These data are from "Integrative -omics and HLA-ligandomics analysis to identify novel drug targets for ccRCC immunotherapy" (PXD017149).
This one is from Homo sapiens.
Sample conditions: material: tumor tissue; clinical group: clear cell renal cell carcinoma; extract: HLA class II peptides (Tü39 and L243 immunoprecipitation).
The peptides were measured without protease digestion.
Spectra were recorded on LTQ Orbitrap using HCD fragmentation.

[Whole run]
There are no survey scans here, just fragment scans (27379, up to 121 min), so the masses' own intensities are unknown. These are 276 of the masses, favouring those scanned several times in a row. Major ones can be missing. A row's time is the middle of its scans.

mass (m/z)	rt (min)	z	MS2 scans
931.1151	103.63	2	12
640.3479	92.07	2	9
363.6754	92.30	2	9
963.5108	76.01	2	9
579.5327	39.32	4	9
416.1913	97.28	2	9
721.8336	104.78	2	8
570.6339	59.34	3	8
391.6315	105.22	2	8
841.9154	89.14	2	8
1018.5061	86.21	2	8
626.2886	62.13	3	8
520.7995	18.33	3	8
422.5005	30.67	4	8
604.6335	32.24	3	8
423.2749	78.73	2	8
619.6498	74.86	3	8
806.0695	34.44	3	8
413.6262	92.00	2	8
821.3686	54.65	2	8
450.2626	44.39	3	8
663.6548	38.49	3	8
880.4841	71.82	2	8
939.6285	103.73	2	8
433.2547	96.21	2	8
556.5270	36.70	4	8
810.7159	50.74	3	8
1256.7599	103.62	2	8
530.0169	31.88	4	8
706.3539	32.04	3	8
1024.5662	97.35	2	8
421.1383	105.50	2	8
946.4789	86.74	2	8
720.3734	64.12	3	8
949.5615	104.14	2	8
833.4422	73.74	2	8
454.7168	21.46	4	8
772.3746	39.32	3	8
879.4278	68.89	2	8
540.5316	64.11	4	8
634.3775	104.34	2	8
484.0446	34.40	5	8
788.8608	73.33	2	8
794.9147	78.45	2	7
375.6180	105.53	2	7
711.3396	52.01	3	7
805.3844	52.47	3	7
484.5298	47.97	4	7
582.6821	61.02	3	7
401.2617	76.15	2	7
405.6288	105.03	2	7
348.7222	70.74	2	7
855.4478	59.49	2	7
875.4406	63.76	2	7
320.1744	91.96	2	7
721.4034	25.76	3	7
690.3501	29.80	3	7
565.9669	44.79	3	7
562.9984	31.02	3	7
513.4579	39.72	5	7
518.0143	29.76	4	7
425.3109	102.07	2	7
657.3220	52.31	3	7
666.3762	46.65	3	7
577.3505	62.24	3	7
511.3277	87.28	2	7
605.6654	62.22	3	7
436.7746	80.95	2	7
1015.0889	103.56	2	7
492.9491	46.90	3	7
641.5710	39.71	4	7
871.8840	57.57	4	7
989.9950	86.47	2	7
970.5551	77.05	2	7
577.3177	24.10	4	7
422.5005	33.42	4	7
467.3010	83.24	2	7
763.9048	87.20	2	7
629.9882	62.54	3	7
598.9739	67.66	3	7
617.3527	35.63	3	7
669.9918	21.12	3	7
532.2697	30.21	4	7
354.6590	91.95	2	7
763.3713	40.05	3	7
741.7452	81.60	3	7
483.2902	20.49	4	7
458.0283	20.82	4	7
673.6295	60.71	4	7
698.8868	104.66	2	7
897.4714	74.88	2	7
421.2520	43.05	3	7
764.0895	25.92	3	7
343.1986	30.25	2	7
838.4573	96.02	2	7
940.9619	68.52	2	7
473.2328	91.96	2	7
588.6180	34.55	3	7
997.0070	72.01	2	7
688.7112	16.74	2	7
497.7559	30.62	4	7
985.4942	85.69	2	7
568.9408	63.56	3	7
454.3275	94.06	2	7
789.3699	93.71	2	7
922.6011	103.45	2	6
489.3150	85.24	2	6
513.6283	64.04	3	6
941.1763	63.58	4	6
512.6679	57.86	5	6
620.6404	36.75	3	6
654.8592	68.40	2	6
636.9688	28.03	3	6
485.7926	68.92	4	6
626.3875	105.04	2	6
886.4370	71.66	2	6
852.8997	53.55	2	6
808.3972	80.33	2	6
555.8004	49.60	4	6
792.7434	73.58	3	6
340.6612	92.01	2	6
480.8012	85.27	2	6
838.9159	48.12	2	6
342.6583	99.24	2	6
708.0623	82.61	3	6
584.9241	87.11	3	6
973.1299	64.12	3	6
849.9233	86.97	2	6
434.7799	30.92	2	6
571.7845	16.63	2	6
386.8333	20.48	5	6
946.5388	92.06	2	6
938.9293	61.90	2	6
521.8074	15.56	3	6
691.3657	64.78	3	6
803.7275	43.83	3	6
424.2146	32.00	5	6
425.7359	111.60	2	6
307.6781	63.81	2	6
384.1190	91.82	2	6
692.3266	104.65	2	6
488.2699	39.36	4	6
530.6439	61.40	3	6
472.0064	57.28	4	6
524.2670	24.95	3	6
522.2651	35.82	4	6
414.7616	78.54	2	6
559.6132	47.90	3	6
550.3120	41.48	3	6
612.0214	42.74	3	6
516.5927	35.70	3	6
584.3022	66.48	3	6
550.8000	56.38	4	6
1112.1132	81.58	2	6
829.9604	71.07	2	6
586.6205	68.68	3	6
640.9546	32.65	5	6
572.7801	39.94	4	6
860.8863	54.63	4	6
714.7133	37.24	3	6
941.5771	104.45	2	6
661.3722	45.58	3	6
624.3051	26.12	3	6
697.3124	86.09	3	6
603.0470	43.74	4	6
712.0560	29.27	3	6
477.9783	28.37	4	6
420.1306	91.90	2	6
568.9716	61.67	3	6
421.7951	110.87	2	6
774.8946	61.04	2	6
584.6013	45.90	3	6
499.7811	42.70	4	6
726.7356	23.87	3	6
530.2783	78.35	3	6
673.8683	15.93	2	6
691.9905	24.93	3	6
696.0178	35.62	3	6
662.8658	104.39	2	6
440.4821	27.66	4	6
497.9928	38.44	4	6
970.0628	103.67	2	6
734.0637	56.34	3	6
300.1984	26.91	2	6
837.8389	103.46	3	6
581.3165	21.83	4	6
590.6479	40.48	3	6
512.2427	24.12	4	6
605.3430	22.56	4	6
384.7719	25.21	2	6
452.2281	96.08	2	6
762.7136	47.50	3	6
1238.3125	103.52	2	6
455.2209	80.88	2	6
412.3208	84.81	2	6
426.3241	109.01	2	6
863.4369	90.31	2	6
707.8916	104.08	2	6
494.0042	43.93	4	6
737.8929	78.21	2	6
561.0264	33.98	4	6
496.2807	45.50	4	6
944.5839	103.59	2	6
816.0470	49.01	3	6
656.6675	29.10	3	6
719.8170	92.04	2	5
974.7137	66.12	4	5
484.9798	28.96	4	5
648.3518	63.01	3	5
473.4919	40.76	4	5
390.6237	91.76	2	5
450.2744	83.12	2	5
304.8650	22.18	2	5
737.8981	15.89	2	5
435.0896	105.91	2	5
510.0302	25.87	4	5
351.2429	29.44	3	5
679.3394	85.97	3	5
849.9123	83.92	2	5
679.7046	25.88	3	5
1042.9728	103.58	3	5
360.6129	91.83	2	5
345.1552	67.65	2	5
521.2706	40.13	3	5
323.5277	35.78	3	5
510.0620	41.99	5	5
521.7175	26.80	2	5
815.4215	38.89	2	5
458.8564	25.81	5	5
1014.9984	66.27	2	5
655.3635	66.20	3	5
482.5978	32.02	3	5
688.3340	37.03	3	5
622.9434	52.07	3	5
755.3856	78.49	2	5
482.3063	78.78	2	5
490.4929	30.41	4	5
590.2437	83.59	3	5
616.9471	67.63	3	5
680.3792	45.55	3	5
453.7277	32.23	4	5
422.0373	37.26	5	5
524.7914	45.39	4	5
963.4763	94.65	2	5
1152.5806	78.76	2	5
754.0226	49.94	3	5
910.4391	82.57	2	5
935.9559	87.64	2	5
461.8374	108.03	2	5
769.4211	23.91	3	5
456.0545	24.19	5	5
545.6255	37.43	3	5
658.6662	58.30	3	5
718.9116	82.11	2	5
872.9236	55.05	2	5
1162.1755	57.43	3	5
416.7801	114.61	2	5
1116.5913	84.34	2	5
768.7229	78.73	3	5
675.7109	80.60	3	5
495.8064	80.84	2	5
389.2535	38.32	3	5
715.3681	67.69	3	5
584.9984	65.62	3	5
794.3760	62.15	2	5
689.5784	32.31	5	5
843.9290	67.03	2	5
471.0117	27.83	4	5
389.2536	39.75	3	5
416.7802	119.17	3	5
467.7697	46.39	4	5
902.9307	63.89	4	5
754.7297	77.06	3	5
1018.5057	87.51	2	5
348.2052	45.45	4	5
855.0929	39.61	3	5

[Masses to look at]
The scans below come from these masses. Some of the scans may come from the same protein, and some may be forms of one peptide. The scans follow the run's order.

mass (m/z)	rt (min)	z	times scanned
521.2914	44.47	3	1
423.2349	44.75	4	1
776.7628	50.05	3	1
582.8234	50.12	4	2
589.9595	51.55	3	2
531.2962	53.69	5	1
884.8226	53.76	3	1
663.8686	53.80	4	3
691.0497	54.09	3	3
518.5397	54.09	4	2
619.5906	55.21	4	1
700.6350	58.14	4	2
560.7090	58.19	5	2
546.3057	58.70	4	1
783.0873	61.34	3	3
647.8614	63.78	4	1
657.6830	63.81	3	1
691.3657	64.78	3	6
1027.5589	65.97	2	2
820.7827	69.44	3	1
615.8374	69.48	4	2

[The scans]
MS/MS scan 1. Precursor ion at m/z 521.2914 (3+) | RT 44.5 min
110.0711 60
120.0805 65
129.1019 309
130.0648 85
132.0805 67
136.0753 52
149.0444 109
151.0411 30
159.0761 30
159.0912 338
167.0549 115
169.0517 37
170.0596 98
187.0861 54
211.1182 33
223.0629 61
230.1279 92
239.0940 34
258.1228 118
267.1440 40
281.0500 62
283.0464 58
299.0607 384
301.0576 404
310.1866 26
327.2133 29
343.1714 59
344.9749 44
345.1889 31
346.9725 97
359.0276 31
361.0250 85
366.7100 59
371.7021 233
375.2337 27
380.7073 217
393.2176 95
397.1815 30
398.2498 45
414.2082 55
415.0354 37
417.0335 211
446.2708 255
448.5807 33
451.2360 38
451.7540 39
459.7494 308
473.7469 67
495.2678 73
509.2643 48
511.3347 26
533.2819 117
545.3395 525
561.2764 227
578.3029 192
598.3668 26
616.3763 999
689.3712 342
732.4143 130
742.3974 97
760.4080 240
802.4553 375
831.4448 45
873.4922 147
Matched peaks: y3 +RLS = 375.2337, y4 +A = 446.2708, y5 +V = 545.3395, y6 +A = 616.3763, y7 +W = 802.4553, y8 +A = 873.4922, b3 +GER = 343.1714, b4 +A = 414.2082, b5 +F = 561.2764, b6 +K = 689.3712, b6^2+ = 345.1889, b7 +A = 760.4080, b7^2+ = 380.7073, b8^2+ +W = 473.7469, b9^2+ +A = 509.2643, y6-H2O = 598.3668, y7-NH3^2+ = 393.2176, b4-NH3 = 397.1815, b7-H2O = 742.3974, b7-H2O^2+ = 371.7021, a2 = 159.0761, a5 = 533.2819, a7 = 732.4143, internal AW-CO = 230.1279, internal AW = 258.1228, internal VAR = 327.2133, internal AVAR = 398.2498, F immonium = 120.0805, W immonium = 159.0912
Peptide call: GERAFKAWAVARLS
Confidence in the match: confident
Could also be: nothing close

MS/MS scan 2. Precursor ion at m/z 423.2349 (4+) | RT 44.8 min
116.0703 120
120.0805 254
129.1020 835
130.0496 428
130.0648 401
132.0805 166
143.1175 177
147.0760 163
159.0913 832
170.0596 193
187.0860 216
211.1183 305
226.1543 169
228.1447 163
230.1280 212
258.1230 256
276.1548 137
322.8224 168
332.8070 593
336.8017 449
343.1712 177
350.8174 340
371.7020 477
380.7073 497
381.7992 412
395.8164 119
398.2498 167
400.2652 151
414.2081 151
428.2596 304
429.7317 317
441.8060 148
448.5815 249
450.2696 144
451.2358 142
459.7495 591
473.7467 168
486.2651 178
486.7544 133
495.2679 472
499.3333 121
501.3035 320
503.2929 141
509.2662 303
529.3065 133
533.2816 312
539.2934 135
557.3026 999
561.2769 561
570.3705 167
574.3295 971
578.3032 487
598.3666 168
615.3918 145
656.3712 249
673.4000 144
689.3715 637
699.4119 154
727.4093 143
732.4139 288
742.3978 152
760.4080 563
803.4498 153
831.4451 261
Relative to scan 1, this peptide measures about 128.06 Da heavier. Recurring here: that scan's b3, b4, b5, b6, b7, b7^2+, b8^2+ and b9^2+. Moved by the same mass: scan 1's y3 to 503.2929 (y4 here), y4 to 574.3295 (y5 here), y5 to 673.4000 (y6 here).
Matched peaks: y1 +Q = 147.0760, y4 +RLS = 503.2929, y5 +A = 574.3295, y6 +V = 673.4000, b3 +GER = 343.1712, b4 +A = 414.2081, b5 +F = 561.2769, b6 +K = 689.3715, b7 +A = 760.4080, b7^2+ = 380.7073, b8^2+ +W = 473.7467, b9^2+ +A = 509.2662, b12^3+ +VAR = 448.5815, y1-NH3 = 130.0496, y4-NH3 = 486.2651, y5-NH3 = 557.3026, y6-NH3 = 656.3712, y7-NH3 = 727.4093, b7-H2O = 742.3978, b7-H2O^2+ = 371.7020, a5 = 533.2816, a7 = 732.4139, internal RA = 228.1447, internal AW-CO = 230.1280, internal AW = 258.1230, internal AVAR = 398.2498, internal ARLS = 428.2596, F immonium = 120.0805, W immonium = 159.0913
Peptide call: GERAFKAWAVARLSQ
Confidence in the match: confident
Could also be: nothing close

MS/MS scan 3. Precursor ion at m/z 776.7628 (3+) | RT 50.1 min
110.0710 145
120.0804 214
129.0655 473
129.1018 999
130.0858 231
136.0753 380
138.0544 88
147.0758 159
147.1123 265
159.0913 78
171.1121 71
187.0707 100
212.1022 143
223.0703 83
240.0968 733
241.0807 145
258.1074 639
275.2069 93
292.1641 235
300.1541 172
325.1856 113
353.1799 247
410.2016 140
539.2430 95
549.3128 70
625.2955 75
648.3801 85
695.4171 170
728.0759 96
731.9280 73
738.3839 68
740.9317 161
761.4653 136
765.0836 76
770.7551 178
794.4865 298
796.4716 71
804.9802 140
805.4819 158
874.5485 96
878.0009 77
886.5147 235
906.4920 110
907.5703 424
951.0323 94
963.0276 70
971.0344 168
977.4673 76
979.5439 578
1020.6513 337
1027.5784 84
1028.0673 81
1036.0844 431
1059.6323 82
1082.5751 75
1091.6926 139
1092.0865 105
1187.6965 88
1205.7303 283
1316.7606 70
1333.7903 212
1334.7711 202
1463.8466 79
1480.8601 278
Matched peaks: y1 +K = 147.1123, y2 +K = 275.2069, y5 +RYT = 695.4171, y6 +V = 794.4865, y7 +L = 907.5703, y8 +L = 1020.6513, y9 +A = 1091.6926, y10 +N = 1205.7303, y11 +Q = 1333.7903, y12 +F = 1480.8601, y12^2+ = 740.9317, y13^2+ +K = 804.9802, y14^2+ +Y = 886.5147, y15^2+ +E = 951.0323, y16^2+ +G = 979.5439, y17^2+ +L = 1036.0844, b2 +EQ = 258.1074, y1-H2O = 129.1018, y1-NH3 = 130.0858, y11-NH3 = 1316.7606, y12-H2O^2+ = 731.9280, y13-NH3^2+ = 796.4716, y14-NH3^2+ = 878.0009, y16-NH3^2+ = 971.0344, y17-NH3^2+ = 1027.5784, b2-H2O = 240.0968, b2-NH3 = 241.0807, b3-H2O = 353.1799, b4-H2O = 410.2016, b5-H2O = 539.2430, b8-H2O = 977.4673, b18-H2O^2+ = 1082.5751, p-H2O^3+ = 770.7551, internal LG = 171.1121, internal GE = 187.0707, internal YK = 292.1641, internal LGE = 300.1541, internal RYTK = 549.3128, F immonium = 120.0804, Y immonium = 136.0753, y13^2+ isotope = 805.4819
Peptide call: EQLGEYKFQNALLVRYTKK
Confidence in the match: confident
Could also be: nothing close

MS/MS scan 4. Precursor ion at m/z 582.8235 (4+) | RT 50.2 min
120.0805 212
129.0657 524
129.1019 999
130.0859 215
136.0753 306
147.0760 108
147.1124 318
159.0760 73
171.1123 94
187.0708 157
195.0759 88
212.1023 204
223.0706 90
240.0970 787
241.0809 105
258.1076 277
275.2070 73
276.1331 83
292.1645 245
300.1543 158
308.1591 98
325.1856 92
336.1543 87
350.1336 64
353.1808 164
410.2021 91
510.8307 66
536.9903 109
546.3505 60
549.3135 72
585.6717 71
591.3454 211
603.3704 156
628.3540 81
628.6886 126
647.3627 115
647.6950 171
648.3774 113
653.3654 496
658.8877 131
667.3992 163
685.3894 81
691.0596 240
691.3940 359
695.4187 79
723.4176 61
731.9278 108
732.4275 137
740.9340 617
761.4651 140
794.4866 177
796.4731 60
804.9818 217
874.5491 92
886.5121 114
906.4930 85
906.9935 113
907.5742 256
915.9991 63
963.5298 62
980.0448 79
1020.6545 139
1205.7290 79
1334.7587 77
The same neutral mass as scan 3, at another charge and at about the same time. Shared peaks include that scan's y5, y6, y7, y8, y10, y12^2+, y13^2+ and y14^2+.
Matched peaks: y1 +K = 147.1124, y2 +K = 275.2070, y5 +RYT = 695.4187, y6 +V = 794.4866, y7 +L = 907.5742, y8 +L = 1020.6545, y8^2+ = 510.8307, y9^2+ +A = 546.3505, y10 +N = 1205.7290, y10^2+ = 603.3704, y11^2+ +Q = 667.3992, y12^2+ +F = 740.9340, y13^2+ +K = 804.9818, y13^3+ = 536.9903, y14^2+ +Y = 886.5121, y14^3+ = 591.3454, y16^3+ +GE = 653.3654, y17^3+ +L = 691.0596, b2 +EQ = 258.1076, y1-H2O = 129.1019, y1-NH3 = 130.0859, y11-NH3^2+ = 658.8877, y12-H2O^2+ = 731.9278, y12-NH3^2+ = 732.4275, y13-NH3^2+ = 796.4731, b2-H2O = 240.0970, b2-NH3 = 241.0809, b3-H2O = 353.1808, b4-H2O = 410.2021, internal GE-CO = 159.0760, internal LG = 171.1123, internal GE = 187.0708, internal FQ = 276.1331, internal YK = 292.1645, internal LGE = 300.1543, internal GEY = 350.1336, internal RYTK = 549.3135, F immonium = 120.0805, Y immonium = 136.0753, y17^3+ isotope = 691.3940
Peptide call: EQLGEYKFQNALLVRYTKK
Confidence in the match: confident
Could also be: nothing close

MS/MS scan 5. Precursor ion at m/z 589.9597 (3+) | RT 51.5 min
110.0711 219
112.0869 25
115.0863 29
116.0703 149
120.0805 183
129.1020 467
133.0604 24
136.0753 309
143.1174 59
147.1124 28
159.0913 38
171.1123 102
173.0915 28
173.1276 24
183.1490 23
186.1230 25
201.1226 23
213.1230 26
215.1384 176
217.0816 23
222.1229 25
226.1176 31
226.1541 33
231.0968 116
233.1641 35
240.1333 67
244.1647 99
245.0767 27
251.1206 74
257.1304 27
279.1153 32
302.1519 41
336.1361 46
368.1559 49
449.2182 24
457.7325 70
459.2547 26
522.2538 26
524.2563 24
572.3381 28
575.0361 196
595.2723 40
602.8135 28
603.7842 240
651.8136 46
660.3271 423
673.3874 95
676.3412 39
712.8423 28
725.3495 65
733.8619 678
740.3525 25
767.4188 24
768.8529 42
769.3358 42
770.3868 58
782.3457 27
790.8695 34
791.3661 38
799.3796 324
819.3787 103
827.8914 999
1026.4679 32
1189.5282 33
Matched peaks: y2 +PD = 231.0968, y3 +H = 368.1559, y4 +R = 524.2563, y7^2+ +YAR = 457.7325, y8^2+ +E = 522.2538, y9^2+ +Y = 603.7842, y10^2+ +L = 660.3271, y11^2+ +F = 733.8619, y12^2+ +M = 799.3796, y13^2+ +G = 827.8914, b2 +LG = 171.1123, b3 +M = 302.1519, b4 +F = 449.2182, y8-NH3 = 1026.4679, y9-NH3 = 1189.5282, y9-NH3^2+ = 595.2723, y10-NH3^2+ = 651.8136, y11-NH3^2+ = 725.3495, y12-NH3^2+ = 790.8695, y13-NH3^2+ = 819.3787, a2 = 143.1174, internal MF-CO = 251.1206, internal MF = 279.1153, internal GMF = 336.1361, H immonium = 110.0711, R-NH3 immonium = 112.0869, F immonium = 120.0805, Y immonium = 136.0753, y12-NH3^2+ isotope = 791.3661
Peptide call: LGMFLYEYARRHPD
Confidence in the match: confident
Could also be: nothing close

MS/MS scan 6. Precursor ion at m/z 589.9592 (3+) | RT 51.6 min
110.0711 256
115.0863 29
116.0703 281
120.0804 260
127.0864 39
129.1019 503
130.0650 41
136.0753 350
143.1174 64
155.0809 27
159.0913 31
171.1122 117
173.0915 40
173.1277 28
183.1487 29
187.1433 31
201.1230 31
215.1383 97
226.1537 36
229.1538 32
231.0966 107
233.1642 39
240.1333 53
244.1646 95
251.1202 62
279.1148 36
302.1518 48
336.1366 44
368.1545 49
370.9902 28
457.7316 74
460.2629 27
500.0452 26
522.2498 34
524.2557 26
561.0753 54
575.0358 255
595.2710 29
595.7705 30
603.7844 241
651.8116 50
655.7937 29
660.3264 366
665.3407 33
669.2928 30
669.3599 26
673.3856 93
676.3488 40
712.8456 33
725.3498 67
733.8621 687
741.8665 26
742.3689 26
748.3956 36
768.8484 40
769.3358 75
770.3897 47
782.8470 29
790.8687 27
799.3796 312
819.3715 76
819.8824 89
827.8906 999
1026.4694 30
Same precursor as scan 5 and at about the same time. The peaks in common include that scan's y4, y7^2+, y8^2+, y9^2+, y10^2+, y11^2+, y12^2+ and y13^2+.
Matched peaks: y2 +PD = 231.0966, y3 +H = 368.1545, y4 +R = 524.2557, y7^2+ +YAR = 457.7316, y8^2+ +E = 522.2498, y9^2+ +Y = 603.7844, y10^2+ +L = 660.3264, y11^2+ +F = 733.8621, y12^2+ +M = 799.3796, y13^2+ +G = 827.8906, b2 +LG = 171.1122, b3 +M = 302.1518, y8-NH3 = 1026.4694, y9-NH3^2+ = 595.2710, y10-NH3^2+ = 651.8116, y11-NH3^2+ = 725.3498, y12-NH3^2+ = 790.8687, y13-NH3^2+ = 819.3715, a2 = 143.1174, internal MF-CO = 251.1202, internal MF = 279.1148, internal GMF = 336.1366, H immonium = 110.0711, F immonium = 120.0804, Y immonium = 136.0753, y9-NH3^2+ isotope = 595.7705
Peptide call: LGMFLYEYARRHPD
Confidence in the match: confident
Could also be: nothing close

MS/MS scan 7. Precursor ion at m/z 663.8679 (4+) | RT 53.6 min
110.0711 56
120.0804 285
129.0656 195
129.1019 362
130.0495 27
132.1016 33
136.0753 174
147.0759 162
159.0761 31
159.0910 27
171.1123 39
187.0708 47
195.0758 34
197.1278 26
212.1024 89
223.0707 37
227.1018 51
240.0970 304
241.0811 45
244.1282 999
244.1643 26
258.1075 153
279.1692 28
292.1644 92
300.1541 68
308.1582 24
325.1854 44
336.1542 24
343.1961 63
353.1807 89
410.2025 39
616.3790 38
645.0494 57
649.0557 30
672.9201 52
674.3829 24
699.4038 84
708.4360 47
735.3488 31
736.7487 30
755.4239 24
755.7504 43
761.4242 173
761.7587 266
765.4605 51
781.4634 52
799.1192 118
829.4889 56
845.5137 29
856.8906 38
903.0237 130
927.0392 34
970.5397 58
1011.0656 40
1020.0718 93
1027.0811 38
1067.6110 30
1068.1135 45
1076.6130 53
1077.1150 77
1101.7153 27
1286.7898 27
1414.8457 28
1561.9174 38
Compared with scan 4, the neutral mass is about 324.18 Da heavier. Recurring here: that scan's b2. Shifted by that mass, divided by the ion's charge: scan 4's y8^2+ to 672.9201 (y11^2+ here), y9^2+ to 708.4360 (y12^2+ here), y10^2+ to 765.4605 (y13^2+ here), y11^2+ to 829.4889 (y14^2+ here), y12^2+ to 903.0237 (y15^2+ here).
Matched peaks: y1 +Q = 147.0759, y2 +P = 244.1282, y3 +V = 343.1961, y10^2+ = 616.3790, y11^2+ +L = 672.9201, y12^2+ +A = 708.4360, y13^2+ +N = 765.4605, y14^2+ +Q = 829.4889, y15^2+ +F = 903.0237, y16^3+ +K = 645.0494, y17^3+ +Y = 699.4038, y19^3+ +GE = 761.4242, y20^3+ +L = 799.1192, b2 +EQ = 258.1075, y1-H2O = 129.0656, y1-NH3 = 130.0495, y2-NH3 = 227.1018, y3-H2O = 325.1854, b2-H2O = 240.0970, b2-NH3 = 241.0811, b3-H2O = 353.1807, b4-H2O = 410.2025, internal GE-CO = 159.0761, internal LG = 171.1123, internal GE = 187.0708, internal VP = 197.1278, internal YK = 292.1644, internal LGE = 300.1541, F immonium = 120.0804, Y immonium = 136.0753, y19^3+ isotope = 761.7587
Peptide call: EQLGEYKFQNALLVRYTKKVPQ
Confidence in the match: confident
Could also be: nothing close

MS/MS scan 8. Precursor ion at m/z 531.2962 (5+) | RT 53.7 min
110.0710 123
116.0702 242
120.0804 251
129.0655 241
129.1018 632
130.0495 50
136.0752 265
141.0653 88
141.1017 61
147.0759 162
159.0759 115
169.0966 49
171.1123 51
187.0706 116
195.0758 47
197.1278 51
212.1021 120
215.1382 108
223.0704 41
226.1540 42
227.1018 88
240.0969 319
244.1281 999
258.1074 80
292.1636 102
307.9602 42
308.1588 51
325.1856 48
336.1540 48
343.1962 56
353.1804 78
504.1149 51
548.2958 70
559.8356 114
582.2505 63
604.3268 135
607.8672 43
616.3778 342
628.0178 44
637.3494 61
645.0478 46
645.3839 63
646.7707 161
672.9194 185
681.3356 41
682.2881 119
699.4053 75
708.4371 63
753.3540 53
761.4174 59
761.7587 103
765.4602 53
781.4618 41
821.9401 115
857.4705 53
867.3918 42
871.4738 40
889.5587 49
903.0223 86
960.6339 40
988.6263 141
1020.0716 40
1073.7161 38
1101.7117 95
Same neutral mass as scan 7, in a different charge state and at about the same time. Shared peaks include that scan's y10^2+, y11^2+, y12^2+, y13^2+, y15^2+, y16^3+, y17^3+ and y19^3+.
Matched peaks: y1 +Q = 147.0759, y2 +P = 244.1281, y3 +V = 343.1962, y9^2+ = 559.8356, y10^2+ +L = 616.3778, y11^2+ +L = 672.9194, y12^2+ +A = 708.4371, y13^2+ +N = 765.4602, y15^2+ +FQ = 903.0223, y16^3+ +K = 645.0478, y17^3+ +Y = 699.4053, y19^3+ +GE = 761.4174, b2 +EQ = 258.1074, y1-H2O = 129.0655, y1-NH3 = 130.0495, y2-NH3 = 227.1018, y3-H2O = 325.1856, y10-NH3^2+ = 607.8672, b2-H2O = 240.0969, b3-H2O = 353.1804, internal GE-CO = 159.0759, internal LG = 171.1123, internal GE = 187.0706, internal VP = 197.1278, internal YK = 292.1636, F immonium = 120.0804, Y immonium = 136.0752, y16^3+ isotope = 645.3839, y19^3+ isotope = 761.7587
Peptide call: EQLGEYKFQNALLVRYTKKVPQ
Confidence in the match: confident
Could also be: nothing close

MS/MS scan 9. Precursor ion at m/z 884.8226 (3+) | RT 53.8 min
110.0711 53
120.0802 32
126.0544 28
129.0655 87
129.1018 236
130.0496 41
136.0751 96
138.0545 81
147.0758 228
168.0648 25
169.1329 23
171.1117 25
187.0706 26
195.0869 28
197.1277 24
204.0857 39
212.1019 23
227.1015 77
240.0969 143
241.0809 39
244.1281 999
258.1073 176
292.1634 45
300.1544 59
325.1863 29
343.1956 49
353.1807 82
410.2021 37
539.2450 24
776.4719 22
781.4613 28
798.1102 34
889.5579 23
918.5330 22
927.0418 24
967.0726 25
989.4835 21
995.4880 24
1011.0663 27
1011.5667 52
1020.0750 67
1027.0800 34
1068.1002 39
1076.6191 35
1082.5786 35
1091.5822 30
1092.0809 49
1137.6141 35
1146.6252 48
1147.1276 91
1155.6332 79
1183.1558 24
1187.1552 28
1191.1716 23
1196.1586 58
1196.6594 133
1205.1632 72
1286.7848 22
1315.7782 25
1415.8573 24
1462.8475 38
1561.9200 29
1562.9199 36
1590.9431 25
Same neutral mass as scan 8, at another charge and at about the same time. The peaks in common include that scan's b2, y1, y2 and y3.
Matched peaks: y1 +Q = 147.0758, y2 +P = 244.1281, y3 +V = 343.1956, y12 = 1415.8573, y16^2+ = 967.0726, b2 +EQ = 258.1073, b8 = 995.4880, b18^2+ = 1091.5822, b19^2+ +K = 1155.6332, b20^2+ +V = 1205.1632, y1-H2O = 129.0655, y1-NH3 = 130.0496, y2-NH3 = 227.1015, y3-H2O = 325.1863, b2-H2O = 240.0969, b2-NH3 = 241.0809, b3-H2O = 353.1807, b4-H2O = 410.2021, b5-H2O = 539.2450, b18-H2O^2+ = 1082.5786, b19-H2O^2+ = 1146.6252, b20-H2O^2+ = 1196.1586, b20-NH3^2+ = 1196.6594, internal VP-CO = 169.1329, internal LG = 171.1117, internal GE = 187.0706, internal VP = 197.1277, internal YK = 292.1634, internal LGE = 300.1544, F immonium = 120.0802, Y immonium = 136.0751, b18^2+ isotope = 1092.0809, b19-H2O^2+ isotope = 1147.1276
Peptide call: EQLGEYKFQNALLVRYTKKVPQ
Confidence in the match: fairly confident
Could also be: nothing close

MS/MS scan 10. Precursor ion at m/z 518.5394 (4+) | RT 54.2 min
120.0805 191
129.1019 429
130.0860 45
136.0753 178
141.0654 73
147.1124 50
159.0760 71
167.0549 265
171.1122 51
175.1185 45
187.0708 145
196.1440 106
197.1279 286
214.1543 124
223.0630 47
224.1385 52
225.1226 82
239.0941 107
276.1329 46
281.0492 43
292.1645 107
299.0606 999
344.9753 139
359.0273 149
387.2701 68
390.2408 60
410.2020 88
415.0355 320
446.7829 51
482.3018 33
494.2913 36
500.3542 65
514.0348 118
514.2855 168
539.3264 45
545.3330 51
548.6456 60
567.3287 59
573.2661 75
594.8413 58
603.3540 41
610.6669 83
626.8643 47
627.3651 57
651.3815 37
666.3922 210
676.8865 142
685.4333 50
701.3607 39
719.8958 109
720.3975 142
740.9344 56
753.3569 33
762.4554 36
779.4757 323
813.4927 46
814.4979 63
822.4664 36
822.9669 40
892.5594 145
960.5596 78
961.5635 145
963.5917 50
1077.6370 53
Matched peaks: y1 +K = 147.1124, y4 +RYT = 567.3287, y5 +V = 666.3922, y6 +L = 779.4757, y6^2+ = 390.2408, y7 +L = 892.5594, y7^2+ = 446.7829, y8 +A = 963.5917, y8^2+ = 482.3018, y9 +N = 1077.6370, y9^2+ = 539.3264, y10^2+ +Q = 603.3540, y11^2+ +F = 676.8865, y12^2+ +K = 740.9344, y12^3+ = 494.2913, y13^2+ +Y = 822.4664, y13^3+ = 548.6456, y15^3+ +GE = 610.6669, y1-H2O = 129.1019, y1-NH3 = 130.0860, y6-NH3 = 762.4554, y10-NH3^2+ = 594.8413, b2-H2O = 224.1385, b2-NH3 = 225.1226, b4-H2O = 410.2020, b5-H2O = 573.2661, b6-H2O = 701.3607, a2 = 214.1543, p-H2O^4+ = 514.0348, p-NH3^4+ = 514.2855, F immonium = 120.0805, Y immonium = 136.0753, y13^2+ isotope = 822.9669
Peptide call: QLGEYKFQNALLVRYTK
Confidence in the match: confident
Could also be: nothing close

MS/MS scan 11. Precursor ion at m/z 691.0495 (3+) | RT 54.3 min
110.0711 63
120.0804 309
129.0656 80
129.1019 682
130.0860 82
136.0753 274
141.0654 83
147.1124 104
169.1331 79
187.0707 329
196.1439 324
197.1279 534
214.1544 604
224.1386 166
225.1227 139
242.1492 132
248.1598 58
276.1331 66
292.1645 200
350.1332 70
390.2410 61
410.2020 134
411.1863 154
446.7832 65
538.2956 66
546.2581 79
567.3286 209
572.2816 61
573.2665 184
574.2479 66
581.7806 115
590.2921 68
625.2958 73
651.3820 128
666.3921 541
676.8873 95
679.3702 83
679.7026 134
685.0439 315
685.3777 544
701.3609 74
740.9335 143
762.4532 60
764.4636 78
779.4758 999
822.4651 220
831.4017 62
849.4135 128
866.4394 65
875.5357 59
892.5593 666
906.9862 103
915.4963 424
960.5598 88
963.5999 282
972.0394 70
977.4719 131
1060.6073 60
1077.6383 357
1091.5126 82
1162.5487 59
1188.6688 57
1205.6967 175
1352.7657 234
Same neutral mass as scan 10, in a different charge state and at about the same time. Recurring here: that scan's y6^2+, y7, y7^2+, y8, y9, y11^2+, y12^2+ and y13^2+.
Matched peaks: y1 +K = 147.1124, y2 +T = 248.1598, y4 +RY = 567.3286, y5 +V = 666.3921, y6 +L = 779.4758, y6^2+ = 390.2410, y7 +L = 892.5593, y7^2+ = 446.7832, y8 +A = 963.5999, y9 +N = 1077.6383, y10 +Q = 1205.6967, y11 +F = 1352.7657, y11^2+ = 676.8873, y12^2+ +K = 740.9335, y13^2+ +Y = 822.4651, y15^2+ +GE = 915.4963, y16^2+ +L = 972.0394, b2 +QL = 242.1492, b7 = 866.4394, b10^2+ +QNA = 590.2921, y1-H2O = 129.1019, y1-NH3 = 130.0860, y6-NH3 = 762.4532, y7-NH3 = 875.5357, y9-NH3 = 1060.6073, y10-NH3 = 1188.6688, y15-NH3^2+ = 906.9862, b2-H2O = 224.1386, b2-NH3 = 225.1227, b4-H2O = 410.2020, b4-NH3 = 411.1863, b5-H2O = 573.2665, b5-NH3 = 574.2479, b6-H2O = 701.3609, b7-NH3 = 849.4135, b8-NH3 = 977.4719, b9-NH3 = 1091.5126, b9-NH3^2+ = 546.2581, b10-NH3 = 1162.5487, b10-NH3^2+ = 581.7806, a2 = 214.1544, p-H2O^3+ = 685.0439, p-NH3^3+ = 685.3777, internal GE = 187.0707, internal FQ = 276.1331, internal YK = 292.1645, internal GEY = 350.1332, F immonium = 120.0804, Y immonium = 136.0753
Peptide call: QLGEYKFQNALLVRYTK
Confidence in the match: confident
Could also be: nothing close

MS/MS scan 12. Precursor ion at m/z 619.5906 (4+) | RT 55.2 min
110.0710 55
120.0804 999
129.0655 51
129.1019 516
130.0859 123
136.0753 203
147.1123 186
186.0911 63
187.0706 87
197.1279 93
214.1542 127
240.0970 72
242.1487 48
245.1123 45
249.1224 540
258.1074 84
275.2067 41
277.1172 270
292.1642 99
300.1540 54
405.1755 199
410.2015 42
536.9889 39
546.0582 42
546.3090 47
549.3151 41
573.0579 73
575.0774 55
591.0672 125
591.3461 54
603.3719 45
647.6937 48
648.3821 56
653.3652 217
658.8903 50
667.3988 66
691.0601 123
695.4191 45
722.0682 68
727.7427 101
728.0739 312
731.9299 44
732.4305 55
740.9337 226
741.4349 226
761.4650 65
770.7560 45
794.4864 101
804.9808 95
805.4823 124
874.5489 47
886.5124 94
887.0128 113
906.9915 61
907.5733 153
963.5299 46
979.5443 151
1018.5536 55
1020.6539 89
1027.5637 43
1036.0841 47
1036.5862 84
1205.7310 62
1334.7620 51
Relative to scan 3, the neutral mass is about 147.07 Da heavier. The peaks in common include that scan's y7, y8, y10, y12^2+, y13^2+, y14^2+, y16^2+ and y17^2+. Moved by the same mass: that scan's b2 to 405.1755 (b3 here).
Matched peaks: y1 +K = 147.1123, y2 +K = 275.2067, y5 +RYT = 695.4191, y6 +V = 794.4864, y7 +L = 907.5733, y8 +L = 1020.6539, y10 +NA = 1205.7310, y10^2+ = 603.3719, y11^2+ +Q = 667.3988, y12^2+ +F = 740.9337, y13^2+ +K = 804.9808, y13^3+ = 536.9889, y14^2+ +Y = 886.5124, y14^3+ = 591.3461, y16^2+ +GE = 979.5443, y16^3+ = 653.3652, y17^2+ +L = 1036.0841, y17^3+ = 691.0601, b2 +FE = 277.1172, b3 +Q = 405.1755, y1-H2O = 129.1019, y1-NH3 = 130.0859, y11-NH3^2+ = 658.8903, y12-H2O^2+ = 731.9299, y17-NH3^2+ = 1027.5637, a2 = 249.1224, internal GE = 187.0706, internal QL-CO = 214.1542, internal EQ-H2O = 240.0970, internal QL = 242.1487, internal EQ = 258.1074, internal YK = 292.1642, internal LGE = 300.1540, internal RYTK = 549.3151, F immonium = 120.0804, Y immonium = 136.0753, y12-H2O^2+ isotope = 732.4305, y12^2+ isotope = 741.4349, y13^2+ isotope = 805.4823, y14^2+ isotope = 887.0128, y17^2+ isotope = 1036.5862
Peptide call: FEQLGEYKFQNALLVRYTKK
Confidence in the match: confident
Could also be: nothing close

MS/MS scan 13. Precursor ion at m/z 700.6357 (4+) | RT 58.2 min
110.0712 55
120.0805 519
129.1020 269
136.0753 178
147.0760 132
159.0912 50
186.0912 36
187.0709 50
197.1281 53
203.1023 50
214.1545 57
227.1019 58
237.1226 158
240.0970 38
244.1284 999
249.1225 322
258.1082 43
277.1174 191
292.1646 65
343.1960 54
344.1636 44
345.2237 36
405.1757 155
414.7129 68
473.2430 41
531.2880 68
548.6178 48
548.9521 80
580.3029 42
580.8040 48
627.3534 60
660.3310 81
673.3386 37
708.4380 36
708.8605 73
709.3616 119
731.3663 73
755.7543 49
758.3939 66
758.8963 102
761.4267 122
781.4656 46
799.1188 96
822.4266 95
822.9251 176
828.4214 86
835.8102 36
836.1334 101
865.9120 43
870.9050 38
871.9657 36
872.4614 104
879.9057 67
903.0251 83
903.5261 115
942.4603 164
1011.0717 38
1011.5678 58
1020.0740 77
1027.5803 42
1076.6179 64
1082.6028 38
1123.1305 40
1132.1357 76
Compared with scan 9, the neutral mass is about 147.07 Da heavier. Recurring here: scan 9's y1, y2 and y3. Shifted by that mass: that scan's b2 to 405.1757 (b3 here).
Matched peaks: y1 +Q = 147.0760, y2 +P = 244.1284, y3 +V = 343.1960, y12^2+ = 708.4380, y15^2+ +FQN = 903.0251, y19^3+ = 761.4267, y20^3+ +L = 799.1188, b2 +FE = 277.1174, b3 +Q = 405.1757, y2-NH3 = 227.1019, a2 = 249.1225, internal GE = 187.0709, internal VP = 197.1281, internal EQ-H2O = 240.0970, internal EQ = 258.1082, internal YK = 292.1646, F immonium = 120.0805, Y immonium = 136.0753, y15^2+ isotope = 903.5261
Peptide call: FEQLGEYKFQNALLVRYTKKVPQ
Confidence in the match: fairly confident
Could also be: nothing close

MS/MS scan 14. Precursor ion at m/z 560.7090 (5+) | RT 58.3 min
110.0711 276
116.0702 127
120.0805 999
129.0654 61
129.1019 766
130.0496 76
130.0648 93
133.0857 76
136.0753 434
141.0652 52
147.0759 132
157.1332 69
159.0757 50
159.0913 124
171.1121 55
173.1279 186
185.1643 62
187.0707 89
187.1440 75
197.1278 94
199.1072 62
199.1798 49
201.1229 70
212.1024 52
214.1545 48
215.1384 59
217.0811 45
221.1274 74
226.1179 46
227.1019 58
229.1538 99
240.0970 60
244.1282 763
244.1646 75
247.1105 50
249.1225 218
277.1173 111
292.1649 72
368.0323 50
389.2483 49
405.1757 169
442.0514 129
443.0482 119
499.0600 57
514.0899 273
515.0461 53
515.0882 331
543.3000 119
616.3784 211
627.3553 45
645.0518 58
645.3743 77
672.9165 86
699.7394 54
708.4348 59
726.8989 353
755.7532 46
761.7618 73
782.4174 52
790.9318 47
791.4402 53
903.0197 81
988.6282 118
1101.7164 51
Same neutral mass as scan 13, in a different charge state and at about the same time. The peaks in common include that scan's b2, b3, y1, y2, y12^2+ and y15^2+.
Matched peaks: y1 +Q = 147.0759, y2 +P = 244.1282, y10^2+ = 616.3784, y11^2+ +L = 672.9165, y12^2+ +A = 708.4348, y15^2+ +FQN = 903.0197, y16^3+ +K = 645.0518, b2 +FE = 277.1173, b3 +Q = 405.1757, y1-H2O = 129.0654, y1-NH3 = 130.0496, y2-H2O = 226.1179, y2-NH3 = 227.1019, a2 = 249.1225, F immonium = 120.0805, Y immonium = 136.0753
Peptide call: FEQLGEYKFQNALLVRYTKKVPQ
Confidence in the match: fairly confident
Could also be: nothing close

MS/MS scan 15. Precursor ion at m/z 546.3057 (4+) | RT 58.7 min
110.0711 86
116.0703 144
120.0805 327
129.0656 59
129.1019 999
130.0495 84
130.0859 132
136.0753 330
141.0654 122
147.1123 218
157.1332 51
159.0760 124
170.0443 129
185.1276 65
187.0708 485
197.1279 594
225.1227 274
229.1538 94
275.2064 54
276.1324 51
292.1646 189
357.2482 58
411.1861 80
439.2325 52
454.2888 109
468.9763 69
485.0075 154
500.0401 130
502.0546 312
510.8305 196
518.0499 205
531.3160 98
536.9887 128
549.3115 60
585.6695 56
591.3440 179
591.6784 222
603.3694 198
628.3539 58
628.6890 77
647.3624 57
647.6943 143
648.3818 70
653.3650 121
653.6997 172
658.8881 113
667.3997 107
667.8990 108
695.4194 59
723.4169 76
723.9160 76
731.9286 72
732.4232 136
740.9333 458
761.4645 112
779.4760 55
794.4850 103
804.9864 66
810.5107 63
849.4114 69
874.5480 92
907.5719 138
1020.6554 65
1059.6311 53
Relative to scan 4, the neutral mass is about 146.07 Da lighter. Shared peaks include scan 4's y8^2+, y10^2+, y11^2+, y12^2+, y13^2+, y13^3+, y14^3+ and y16^3+.
Matched peaks: y1 +K = 147.1123, y2 +K = 275.2064, y5 +RYT = 695.4194, y6 +V = 794.4850, y7 +L = 907.5719, y7^2+ = 454.2888, y8 +L = 1020.6554, y8^2+ = 510.8305, y10^2+ +NA = 603.3694, y11^2+ +Q = 667.3997, y12^2+ +F = 740.9333, y13^2+ +K = 804.9864, y13^3+ = 536.9887, y14^3+ +Y = 591.3440, y16^3+ +GE = 653.3650, b2 +(pyro)-QL = 225.1227, b4 +GE = 411.1861, b7 +YKF = 849.4114, y1-H2O = 129.1019, y1-NH3 = 130.0859, y11-NH3^2+ = 658.8881, y12-H2O^2+ = 731.9286, y12-NH3^2+ = 732.4232, a2 = 197.1279, internal AL-CO = 157.1332, internal GE-CO = 159.0760, internal AL = 185.1276, internal GE = 187.0708, internal FQ = 276.1324, internal YK = 292.1646, internal YKF = 439.2325, internal RYTK = 549.3115, F immonium = 120.0805, Y immonium = 136.0753, y14^3+ isotope = 591.6784, y16^3+ isotope = 653.6997, y11^2+ isotope = 667.8990
Peptide call: (pyro)-QLGEYKFQNALLVRYTKK
Confidence in the match: confident
Could also be: nothing close

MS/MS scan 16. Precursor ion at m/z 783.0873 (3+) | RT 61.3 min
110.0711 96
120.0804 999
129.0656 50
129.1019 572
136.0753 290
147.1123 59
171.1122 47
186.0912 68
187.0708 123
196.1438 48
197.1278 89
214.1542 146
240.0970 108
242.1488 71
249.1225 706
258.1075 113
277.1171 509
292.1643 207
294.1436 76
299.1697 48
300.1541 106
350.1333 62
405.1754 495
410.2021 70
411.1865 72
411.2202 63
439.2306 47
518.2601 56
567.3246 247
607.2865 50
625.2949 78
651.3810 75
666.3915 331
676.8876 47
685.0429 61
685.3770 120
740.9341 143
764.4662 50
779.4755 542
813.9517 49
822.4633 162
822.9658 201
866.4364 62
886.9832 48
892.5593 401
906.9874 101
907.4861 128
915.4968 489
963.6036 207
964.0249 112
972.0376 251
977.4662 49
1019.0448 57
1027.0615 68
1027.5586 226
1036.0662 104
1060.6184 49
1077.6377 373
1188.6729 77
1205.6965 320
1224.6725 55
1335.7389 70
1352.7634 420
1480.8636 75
Relative to scan 12, this peptide measures about 128.09 Da lighter. The peaks in common include scan 12's b2, b3 and y1. Shifted by that mass: that scan's y5 to 567.3246 (y4 here), y6 to 666.3915 (y5 here), y7 to 779.4755 (y6 here), y8 to 892.5593 (y7 here), y10 to 1077.6377 (y9 here).
Matched peaks: y1 +K = 147.1123, y3 +YT = 411.2202, y4 +R = 567.3246, y5 +V = 666.3915, y6 +L = 779.4755, y7 +L = 892.5593, y8 +A = 963.6036, y9 +N = 1077.6377, y10 +Q = 1205.6965, y11 +F = 1352.7634, y11^2+ = 676.8876, y12 +K = 1480.8636, y12^2+ = 740.9341, y13^2+ +Y = 822.4633, y14^2+ +E = 886.9832, y15^2+ +G = 915.4968, y16^2+ +L = 972.0376, y17^2+ +Q = 1036.0662, b2 +FE = 277.1171, b3 +Q = 405.1754, b4 +L = 518.2601, y1-H2O = 129.1019, y9-NH3 = 1060.6184, y10-NH3 = 1188.6729, y11-NH3 = 1335.7389, y13-NH3^2+ = 813.9517, y15-NH3^2+ = 906.9874, y17-H2O^2+ = 1027.0615, y17-NH3^2+ = 1027.5586, b8-H2O = 977.4662, a2 = 249.1225, internal LG = 171.1122, internal GE = 187.0708, internal QL-CO = 214.1542, internal EQ-H2O = 240.0970, internal QL = 242.1488, internal EQ = 258.1075, internal YK = 292.1643, internal QLG = 299.1697, internal LGE = 300.1541, internal GEY = 350.1333, internal YKF = 439.2306, F immonium = 120.0804, Y immonium = 136.0753, y13^2+ isotope = 822.9658, y15-NH3^2+ isotope = 907.4861
Peptide call: FEQLGEYKFQNALLVRYTK
Confidence in the match: confident
Could also be: nothing close

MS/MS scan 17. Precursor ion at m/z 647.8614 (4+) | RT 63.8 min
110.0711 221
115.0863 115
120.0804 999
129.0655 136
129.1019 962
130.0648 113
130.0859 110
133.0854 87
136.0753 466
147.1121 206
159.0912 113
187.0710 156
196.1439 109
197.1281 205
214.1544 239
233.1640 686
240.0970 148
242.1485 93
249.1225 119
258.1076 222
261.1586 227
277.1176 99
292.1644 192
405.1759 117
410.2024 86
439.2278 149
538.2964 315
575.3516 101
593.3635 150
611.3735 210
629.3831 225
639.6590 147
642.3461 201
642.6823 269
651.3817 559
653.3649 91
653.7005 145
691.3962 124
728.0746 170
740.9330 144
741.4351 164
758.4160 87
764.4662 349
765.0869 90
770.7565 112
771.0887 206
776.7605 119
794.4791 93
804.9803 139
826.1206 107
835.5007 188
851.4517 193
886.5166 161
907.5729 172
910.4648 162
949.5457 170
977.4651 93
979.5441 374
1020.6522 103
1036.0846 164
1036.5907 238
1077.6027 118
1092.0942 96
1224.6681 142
Relative to scan 12, this peptide measures about 113.08 Da heavier. Shared peaks include that scan's y7, y8, y12^2+, y13^2+, y14^2+, y16^2+, y16^3+ and y17^2+.
Matched peaks: y1 +K = 147.1121, y6 = 794.4791, y7 +L = 907.5729, y8 +L = 1020.6522, y12^2+ = 740.9330, y13^2+ +K = 804.9803, y14^2+ +Y = 886.5166, y16^2+ +GE = 979.5441, y16^3+ = 653.3649, y17^2+ +L = 1036.0846, y19^3+ +EQ = 776.7605, b2 +LF = 261.1586, y1-H2O = 129.1019, y1-NH3 = 130.0859, a2 = 233.1640, internal FEQ = 405.1759, F immonium = 120.0804, Y immonium = 136.0753, y16^3+ isotope = 653.7005, y12^2+ isotope = 741.4351, y17^2+ isotope = 1036.5907
Peptide call: LFEQLGEYKFQNALLVRYTKK
Confidence in the match: confident
Could also be: nothing close

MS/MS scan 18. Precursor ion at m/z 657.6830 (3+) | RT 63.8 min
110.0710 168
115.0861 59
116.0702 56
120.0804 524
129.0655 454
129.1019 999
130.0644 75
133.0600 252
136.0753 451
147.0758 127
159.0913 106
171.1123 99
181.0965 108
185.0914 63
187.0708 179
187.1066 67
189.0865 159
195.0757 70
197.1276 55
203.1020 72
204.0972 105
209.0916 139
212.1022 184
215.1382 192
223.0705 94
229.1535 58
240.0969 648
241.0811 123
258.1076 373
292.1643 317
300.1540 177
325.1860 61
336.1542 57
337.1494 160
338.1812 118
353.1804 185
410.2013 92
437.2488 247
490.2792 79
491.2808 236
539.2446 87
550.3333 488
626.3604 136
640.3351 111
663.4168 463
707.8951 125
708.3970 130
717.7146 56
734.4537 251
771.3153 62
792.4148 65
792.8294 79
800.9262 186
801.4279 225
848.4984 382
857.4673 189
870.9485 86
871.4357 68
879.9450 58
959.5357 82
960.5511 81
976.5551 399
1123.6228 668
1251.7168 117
Compared with scan 4, the neutral mass is about 357.24 Da lighter. Shared peaks include scan 4's b2. Moved by the same mass: scan 4's y5 to 338.1812 (y2 here), y6 to 437.2488 (y3 here), y7 to 550.3333 (y4 here), y8 to 663.4168 (y5 here), y10 to 848.4984 (y7 here).
Matched peaks: y2 +RY = 338.1812, y3 +V = 437.2488, y4 +L = 550.3333, y5 +L = 663.4168, y6 +A = 734.4537, y7 +N = 848.4984, y8 +Q = 976.5551, y9 +F = 1123.6228, y10 +K = 1251.7168, y10^2+ = 626.3604, y11^2+ +Y = 707.8951, y13^2+ +GE = 800.9262, y14^2+ +L = 857.4673, b2 +EQ = 258.1076, y8-NH3 = 959.5357, y13-NH3^2+ = 792.4148, b2-H2O = 240.0969, b2-NH3 = 241.0811, b3-H2O = 353.1804, b4-H2O = 410.2013, b5-H2O = 539.2446, internal LG = 171.1123, internal GE = 187.0708, internal YK = 292.1643, internal LGE = 300.1540, F immonium = 120.0804, Y immonium = 136.0753, y11^2+ isotope = 708.3970, y13^2+ isotope = 801.4279
Peptide call: EQLGEYKFQNALLVRY
Confidence in the match: confident
Could also be: nothing close

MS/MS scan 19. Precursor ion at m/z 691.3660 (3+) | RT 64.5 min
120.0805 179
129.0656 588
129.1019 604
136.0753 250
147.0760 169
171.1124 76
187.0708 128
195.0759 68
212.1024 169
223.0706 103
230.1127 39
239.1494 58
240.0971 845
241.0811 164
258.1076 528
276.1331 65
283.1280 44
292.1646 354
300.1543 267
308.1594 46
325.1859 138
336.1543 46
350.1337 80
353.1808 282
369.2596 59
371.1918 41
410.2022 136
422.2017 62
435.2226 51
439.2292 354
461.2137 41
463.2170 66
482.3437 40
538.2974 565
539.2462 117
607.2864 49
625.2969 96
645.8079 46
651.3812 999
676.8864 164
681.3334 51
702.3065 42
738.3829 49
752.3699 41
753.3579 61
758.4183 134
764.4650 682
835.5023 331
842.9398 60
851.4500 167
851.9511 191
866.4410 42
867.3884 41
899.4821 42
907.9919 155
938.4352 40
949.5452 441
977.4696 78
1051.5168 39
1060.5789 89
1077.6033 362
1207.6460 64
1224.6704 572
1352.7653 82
Compared with scan 18, this peptide measures about 101.05 Da heavier. Recurring here: scan 18's b2. Moved by the same mass: scan 18's y2 to 439.2292 (y3 here), y3 to 538.2974 (y4 here), y4 to 651.3812 (y5 here), y5 to 764.4650 (y6 here), y6 to 835.5023 (y7 here).
Matched peaks: y2 +YT = 283.1280, y3 +R = 439.2292, y4 +V = 538.2974, y5 +L = 651.3812, y6 +L = 764.4650, y7 +A = 835.5023, y8 +N = 949.5452, y9 +Q = 1077.6033, y10 +F = 1224.6704, y11 +K = 1352.7653, y11^2+ = 676.8864, y12^2+ +Y = 758.4183, y14^2+ +GE = 851.4500, y15^2+ +L = 907.9919, b2 +EQ = 258.1076, b3 +L = 371.1918, y3-NH3 = 422.2017, y9-NH3 = 1060.5789, y10-NH3 = 1207.6460, y14-NH3^2+ = 842.9398, y15-NH3^2+ = 899.4821, b2-H2O = 240.0971, b2-NH3 = 241.0811, b3-H2O = 353.1808, b4-H2O = 410.2022, b5-H2O = 539.2462, b6-H2O = 702.3065, b8-H2O = 977.4696, b11-H2O^2+ = 645.8079, a2 = 230.1127, internal LG = 171.1124, internal GE = 187.0708, internal FQ = 276.1331, internal YK = 292.1646, internal LGE = 300.1543, internal GEY = 350.1337, internal LVR = 369.2596, internal FQNA = 461.2137, internal LGEY = 463.2170, internal LLVR = 482.3437, F immonium = 120.0805, Y immonium = 136.0753, y14^2+ isotope = 851.9511
Peptide call: EQLGEYKFQNALLVRYT
Confidence in the match: confident
Could also be: nothing close

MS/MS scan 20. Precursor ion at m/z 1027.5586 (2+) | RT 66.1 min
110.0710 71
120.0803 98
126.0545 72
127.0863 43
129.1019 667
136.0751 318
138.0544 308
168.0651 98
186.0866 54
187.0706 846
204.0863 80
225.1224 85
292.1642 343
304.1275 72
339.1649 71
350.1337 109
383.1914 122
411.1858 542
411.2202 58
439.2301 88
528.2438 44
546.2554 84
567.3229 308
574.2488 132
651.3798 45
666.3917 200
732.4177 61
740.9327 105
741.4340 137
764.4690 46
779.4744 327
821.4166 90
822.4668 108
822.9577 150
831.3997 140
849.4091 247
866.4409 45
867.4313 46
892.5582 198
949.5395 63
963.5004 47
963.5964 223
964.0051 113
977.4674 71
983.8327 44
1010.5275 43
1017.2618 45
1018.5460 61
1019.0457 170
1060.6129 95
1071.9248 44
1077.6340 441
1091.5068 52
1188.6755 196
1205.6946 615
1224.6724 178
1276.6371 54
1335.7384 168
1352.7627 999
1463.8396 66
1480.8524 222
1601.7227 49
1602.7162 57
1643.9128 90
Compared with scan 11, this peptide measures about 17.02 Da lighter. The peaks in common include that scan's y6, y7, y8, y9, y10, y11, y12^2+ and y13^2+. Moved by the same mass: scan 11's b2 to 225.1224, b7 to 849.4091.
Matched peaks: y3 +YTK = 411.2202, y4 +R = 567.3229, y5 +V = 666.3917, y6 +L = 779.4744, y7 +L = 892.5582, y8 +A = 963.5964, y9 +N = 1077.6340, y10 +Q = 1205.6946, y11 +F = 1352.7627, y12 +K = 1480.8524, y12^2+ = 740.9327, y13^2+ +Y = 822.4668, b2 +(pyro)-QL = 225.1224, b4 +GE = 411.1858, b5 +Y = 574.2488, b7 +KF = 849.4091, b8 +Q = 977.4674, b9 +N = 1091.5068, b9^2+ = 546.2554, y1-H2O = 129.1019, y9-NH3 = 1060.6129, y10-NH3 = 1188.6755, y11-NH3 = 1335.7384, y12-NH3 = 1463.8396, y12-NH3^2+ = 732.4177, b7-H2O = 831.3997, a4 = 383.1914, a7 = 821.4166, p-H2O^2+ = 1018.5460, p-NH3^2+ = 1019.0457, internal NA = 186.0866, internal GE = 187.0706, internal YK = 292.1642, internal GEY = 350.1337, internal YKF = 439.2301, F immonium = 120.0803, Y immonium = 136.0751, y12^2+ isotope = 741.4340
Peptide call: (pyro)-QLGEYKFQNALLVRYTK
Confidence in the match: confident
Could also be: nothing close

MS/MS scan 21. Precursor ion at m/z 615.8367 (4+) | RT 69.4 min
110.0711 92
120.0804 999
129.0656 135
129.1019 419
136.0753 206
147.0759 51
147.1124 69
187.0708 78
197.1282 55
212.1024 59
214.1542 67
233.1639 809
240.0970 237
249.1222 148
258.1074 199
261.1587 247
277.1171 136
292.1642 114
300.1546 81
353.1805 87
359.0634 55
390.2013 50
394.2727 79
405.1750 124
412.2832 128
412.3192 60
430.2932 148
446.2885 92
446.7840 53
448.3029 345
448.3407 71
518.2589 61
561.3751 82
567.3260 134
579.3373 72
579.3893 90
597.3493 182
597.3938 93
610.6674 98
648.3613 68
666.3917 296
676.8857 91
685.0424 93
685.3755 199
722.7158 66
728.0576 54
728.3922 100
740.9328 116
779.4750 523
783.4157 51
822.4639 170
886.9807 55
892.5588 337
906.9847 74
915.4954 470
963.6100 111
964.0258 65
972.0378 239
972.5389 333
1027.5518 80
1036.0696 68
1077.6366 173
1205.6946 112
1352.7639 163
Compared with scan 16, the neutral mass is about 113.08 Da heavier. Recurring here: scan 16's y11, y11^2+, y12^2+, y13^2+, y14^2+, y15^2+, y16^2+ and y17^2+. Moved by the same mass: that scan's b2 to 390.2013 (b3 here), b3 to 518.2589 (b4 here).
Matched peaks: y1 +K = 147.1124, y4 +RYT = 567.3260, y5 +V = 666.3917, y6 +L = 779.4750, y7 +L = 892.5588, y7^2+ = 446.7840, y9 +NA = 1077.6366, y10 +Q = 1205.6946, y11 +F = 1352.7639, y11^2+ = 676.8857, y12^2+ +K = 740.9328, y13^2+ +Y = 822.4639, y14^2+ +E = 886.9807, y15^2+ +G = 915.4954, y15^3+ = 610.6674, y16^2+ +L = 972.0378, y16^3+ = 648.3613, y17^2+ +Q = 1036.0696, b2 +LF = 261.1587, b3 +E = 390.2013, b4 +Q = 518.2589, y1-H2O = 129.1019, y15-NH3^2+ = 906.9847, y17-NH3^2+ = 1027.5518, a2 = 233.1639, internal GE = 187.0708, internal EQ-H2O = 240.0970, internal FE-CO = 249.1222, internal EQ = 258.1074, internal FE = 277.1171, internal YK = 292.1642, internal LGE = 300.1546, internal FEQ = 405.1750, F immonium = 120.0804, Y immonium = 136.0753, y16^2+ isotope = 972.5389
Peptide call: LFEQLGEYKFQNALLVRYTK
Confidence in the match: confident
Could also be: nothing close

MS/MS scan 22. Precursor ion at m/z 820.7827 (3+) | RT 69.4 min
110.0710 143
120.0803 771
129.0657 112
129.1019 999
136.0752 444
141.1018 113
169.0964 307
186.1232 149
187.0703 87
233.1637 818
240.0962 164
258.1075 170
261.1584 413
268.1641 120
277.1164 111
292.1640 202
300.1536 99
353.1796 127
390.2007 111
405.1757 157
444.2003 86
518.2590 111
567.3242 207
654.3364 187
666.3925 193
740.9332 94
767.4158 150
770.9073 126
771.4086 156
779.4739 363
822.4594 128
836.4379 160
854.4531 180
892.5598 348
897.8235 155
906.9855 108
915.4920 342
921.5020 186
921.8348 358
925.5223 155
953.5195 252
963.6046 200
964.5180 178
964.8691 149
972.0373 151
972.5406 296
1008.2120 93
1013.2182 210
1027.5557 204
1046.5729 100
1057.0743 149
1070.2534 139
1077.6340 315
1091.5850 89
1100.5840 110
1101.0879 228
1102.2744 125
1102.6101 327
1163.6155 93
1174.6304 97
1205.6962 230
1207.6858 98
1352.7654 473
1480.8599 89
The same neutral mass as scan 21, at another charge and at about the same time. The peaks in common include that scan's y7, y9, y10, y11, y12^2+, y13^2+, y15^2+ and y16^2+.
Matched peaks: y4 = 567.3242, y5 +V = 666.3925, y6 +L = 779.4739, y7 +L = 892.5598, y8 +A = 963.6046, y9 +N = 1077.6340, y10 +Q = 1205.6962, y11 +F = 1352.7654, y12 +K = 1480.8599, y12^2+ = 740.9332, y13^2+ +Y = 822.4594, y15^2+ +GE = 915.4920, y16^2+ +L = 972.0373, y18^2+ +EQ = 1100.5840, b2 +LF = 261.1584, b3 +E = 390.2007, b4 +Q = 518.2590, y1-H2O = 129.1019, y15-NH3^2+ = 906.9855, y17-NH3^2+ = 1027.5557, y18-H2O^2+ = 1091.5850, a2 = 233.1637, internal GE = 187.0703, internal EQ-H2O = 240.0962, internal EQ = 258.1075, internal FE = 277.1164, internal YK = 292.1640, internal LGE = 300.1536, internal FEQ = 405.1757, F immonium = 120.0803, Y immonium = 136.0752, y16^2+ isotope = 972.5406, y18^2+ isotope = 1101.0879
Peptide call: LFEQLGEYKFQNALLVRYTK
Confidence in the match: confident
Could also be: nothing close

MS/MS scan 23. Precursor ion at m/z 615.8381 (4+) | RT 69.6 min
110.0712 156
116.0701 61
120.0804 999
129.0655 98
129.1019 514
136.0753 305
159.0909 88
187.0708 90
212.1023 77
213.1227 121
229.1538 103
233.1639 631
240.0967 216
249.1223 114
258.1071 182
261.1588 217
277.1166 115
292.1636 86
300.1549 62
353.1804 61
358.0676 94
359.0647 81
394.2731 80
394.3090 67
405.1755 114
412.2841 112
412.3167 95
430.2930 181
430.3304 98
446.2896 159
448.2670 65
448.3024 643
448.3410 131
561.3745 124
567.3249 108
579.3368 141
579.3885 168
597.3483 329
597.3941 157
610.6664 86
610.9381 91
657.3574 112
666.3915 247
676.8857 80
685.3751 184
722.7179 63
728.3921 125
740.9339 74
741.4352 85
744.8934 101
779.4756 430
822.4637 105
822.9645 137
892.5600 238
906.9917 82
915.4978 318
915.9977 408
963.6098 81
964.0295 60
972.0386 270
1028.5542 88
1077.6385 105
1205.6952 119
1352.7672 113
The same neutral mass as scan 22, at another charge and at about the same time. Recurring here: scan 22's y7, y9, y10, y11, y12^2+, y13^2+, y15^2+ and y16^2+.
Matched peaks: y4 = 567.3249, y5 +V = 666.3915, y6 +L = 779.4756, y7 +L = 892.5600, y9 +NA = 1077.6385, y10 +Q = 1205.6952, y11 +F = 1352.7672, y11^2+ = 676.8857, y12^2+ +K = 740.9339, y13^2+ +Y = 822.4637, y15^2+ +GE = 915.4978, y15^3+ = 610.6664, y16^2+ +L = 972.0386, b2 +LF = 261.1588, y1-H2O = 129.1019, y2-NH3^2+ = 116.0701, y15-NH3^2+ = 906.9917, a2 = 233.1639, internal GE = 187.0708, internal EQ-H2O = 240.0967, internal FE-CO = 249.1223, internal EQ = 258.1071, internal FE = 277.1166, internal YK = 292.1636, internal LGE = 300.1549, internal FEQ = 405.1755, F immonium = 120.0804, Y immonium = 136.0753, y12^2+ isotope = 741.4352, y13^2+ isotope = 822.9645, y15^2+ isotope = 915.9977
Peptide call: LFEQLGEYKFQNALLVRYTK
Confidence in the match: confident
Could also be: nothing close

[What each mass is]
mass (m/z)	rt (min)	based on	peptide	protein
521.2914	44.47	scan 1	GERAFKAWAVARLS	ALB
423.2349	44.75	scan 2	GERAFKAWAVARLSQ	ALB
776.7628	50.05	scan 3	EQLGEYKFQNALLVRYTKK	ALB
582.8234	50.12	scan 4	EQLGEYKFQNALLVRYTKK	ALB
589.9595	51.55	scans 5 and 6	LGMFLYEYARRHPD	ALB
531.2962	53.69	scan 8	EQLGEYKFQNALLVRYTKKVPQ	ALB
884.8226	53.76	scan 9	EQLGEYKFQNALLVRYTKKVPQ	ALB
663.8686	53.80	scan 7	EQLGEYKFQNALLVRYTKKVPQ	ALB
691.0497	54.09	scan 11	QLGEYKFQNALLVRYTK	ALB
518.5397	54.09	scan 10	QLGEYKFQNALLVRYTK	ALB
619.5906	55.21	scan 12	FEQLGEYKFQNALLVRYTKK	ALB
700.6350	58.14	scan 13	FEQLGEYKFQNALLVRYTKKVPQ	ALB
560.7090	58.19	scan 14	FEQLGEYKFQNALLVRYTKKVPQ	ALB
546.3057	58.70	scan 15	(pyro)-QLGEYKFQNALLVRYTKK	ALB
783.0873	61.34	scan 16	FEQLGEYKFQNALLVRYTK	ALB
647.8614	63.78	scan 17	LFEQLGEYKFQNALLVRYTKK	ALB
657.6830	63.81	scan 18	EQLGEYKFQNALLVRY	ALB
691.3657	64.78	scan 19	EQLGEYKFQNALLVRYT	ALB
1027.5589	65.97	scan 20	(pyro)-QLGEYKFQNALLVRYTK	ALB
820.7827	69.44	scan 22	LFEQLGEYKFQNALLVRYTK	ALB
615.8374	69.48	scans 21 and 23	LFEQLGEYKFQNALLVRYTK	ALB

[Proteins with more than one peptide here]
- Scans 1, 2, 3, 4, 5, 6, 7, 8, 9, 10, 11, 12, 13, 14, 15, 16, 17, 18, 19, 20, 21, 22 and 23: 14 peptides of Albumin (ALB, P02768). These scans cover residues 231-245, 351-364 and 418-441 of its 609 residues.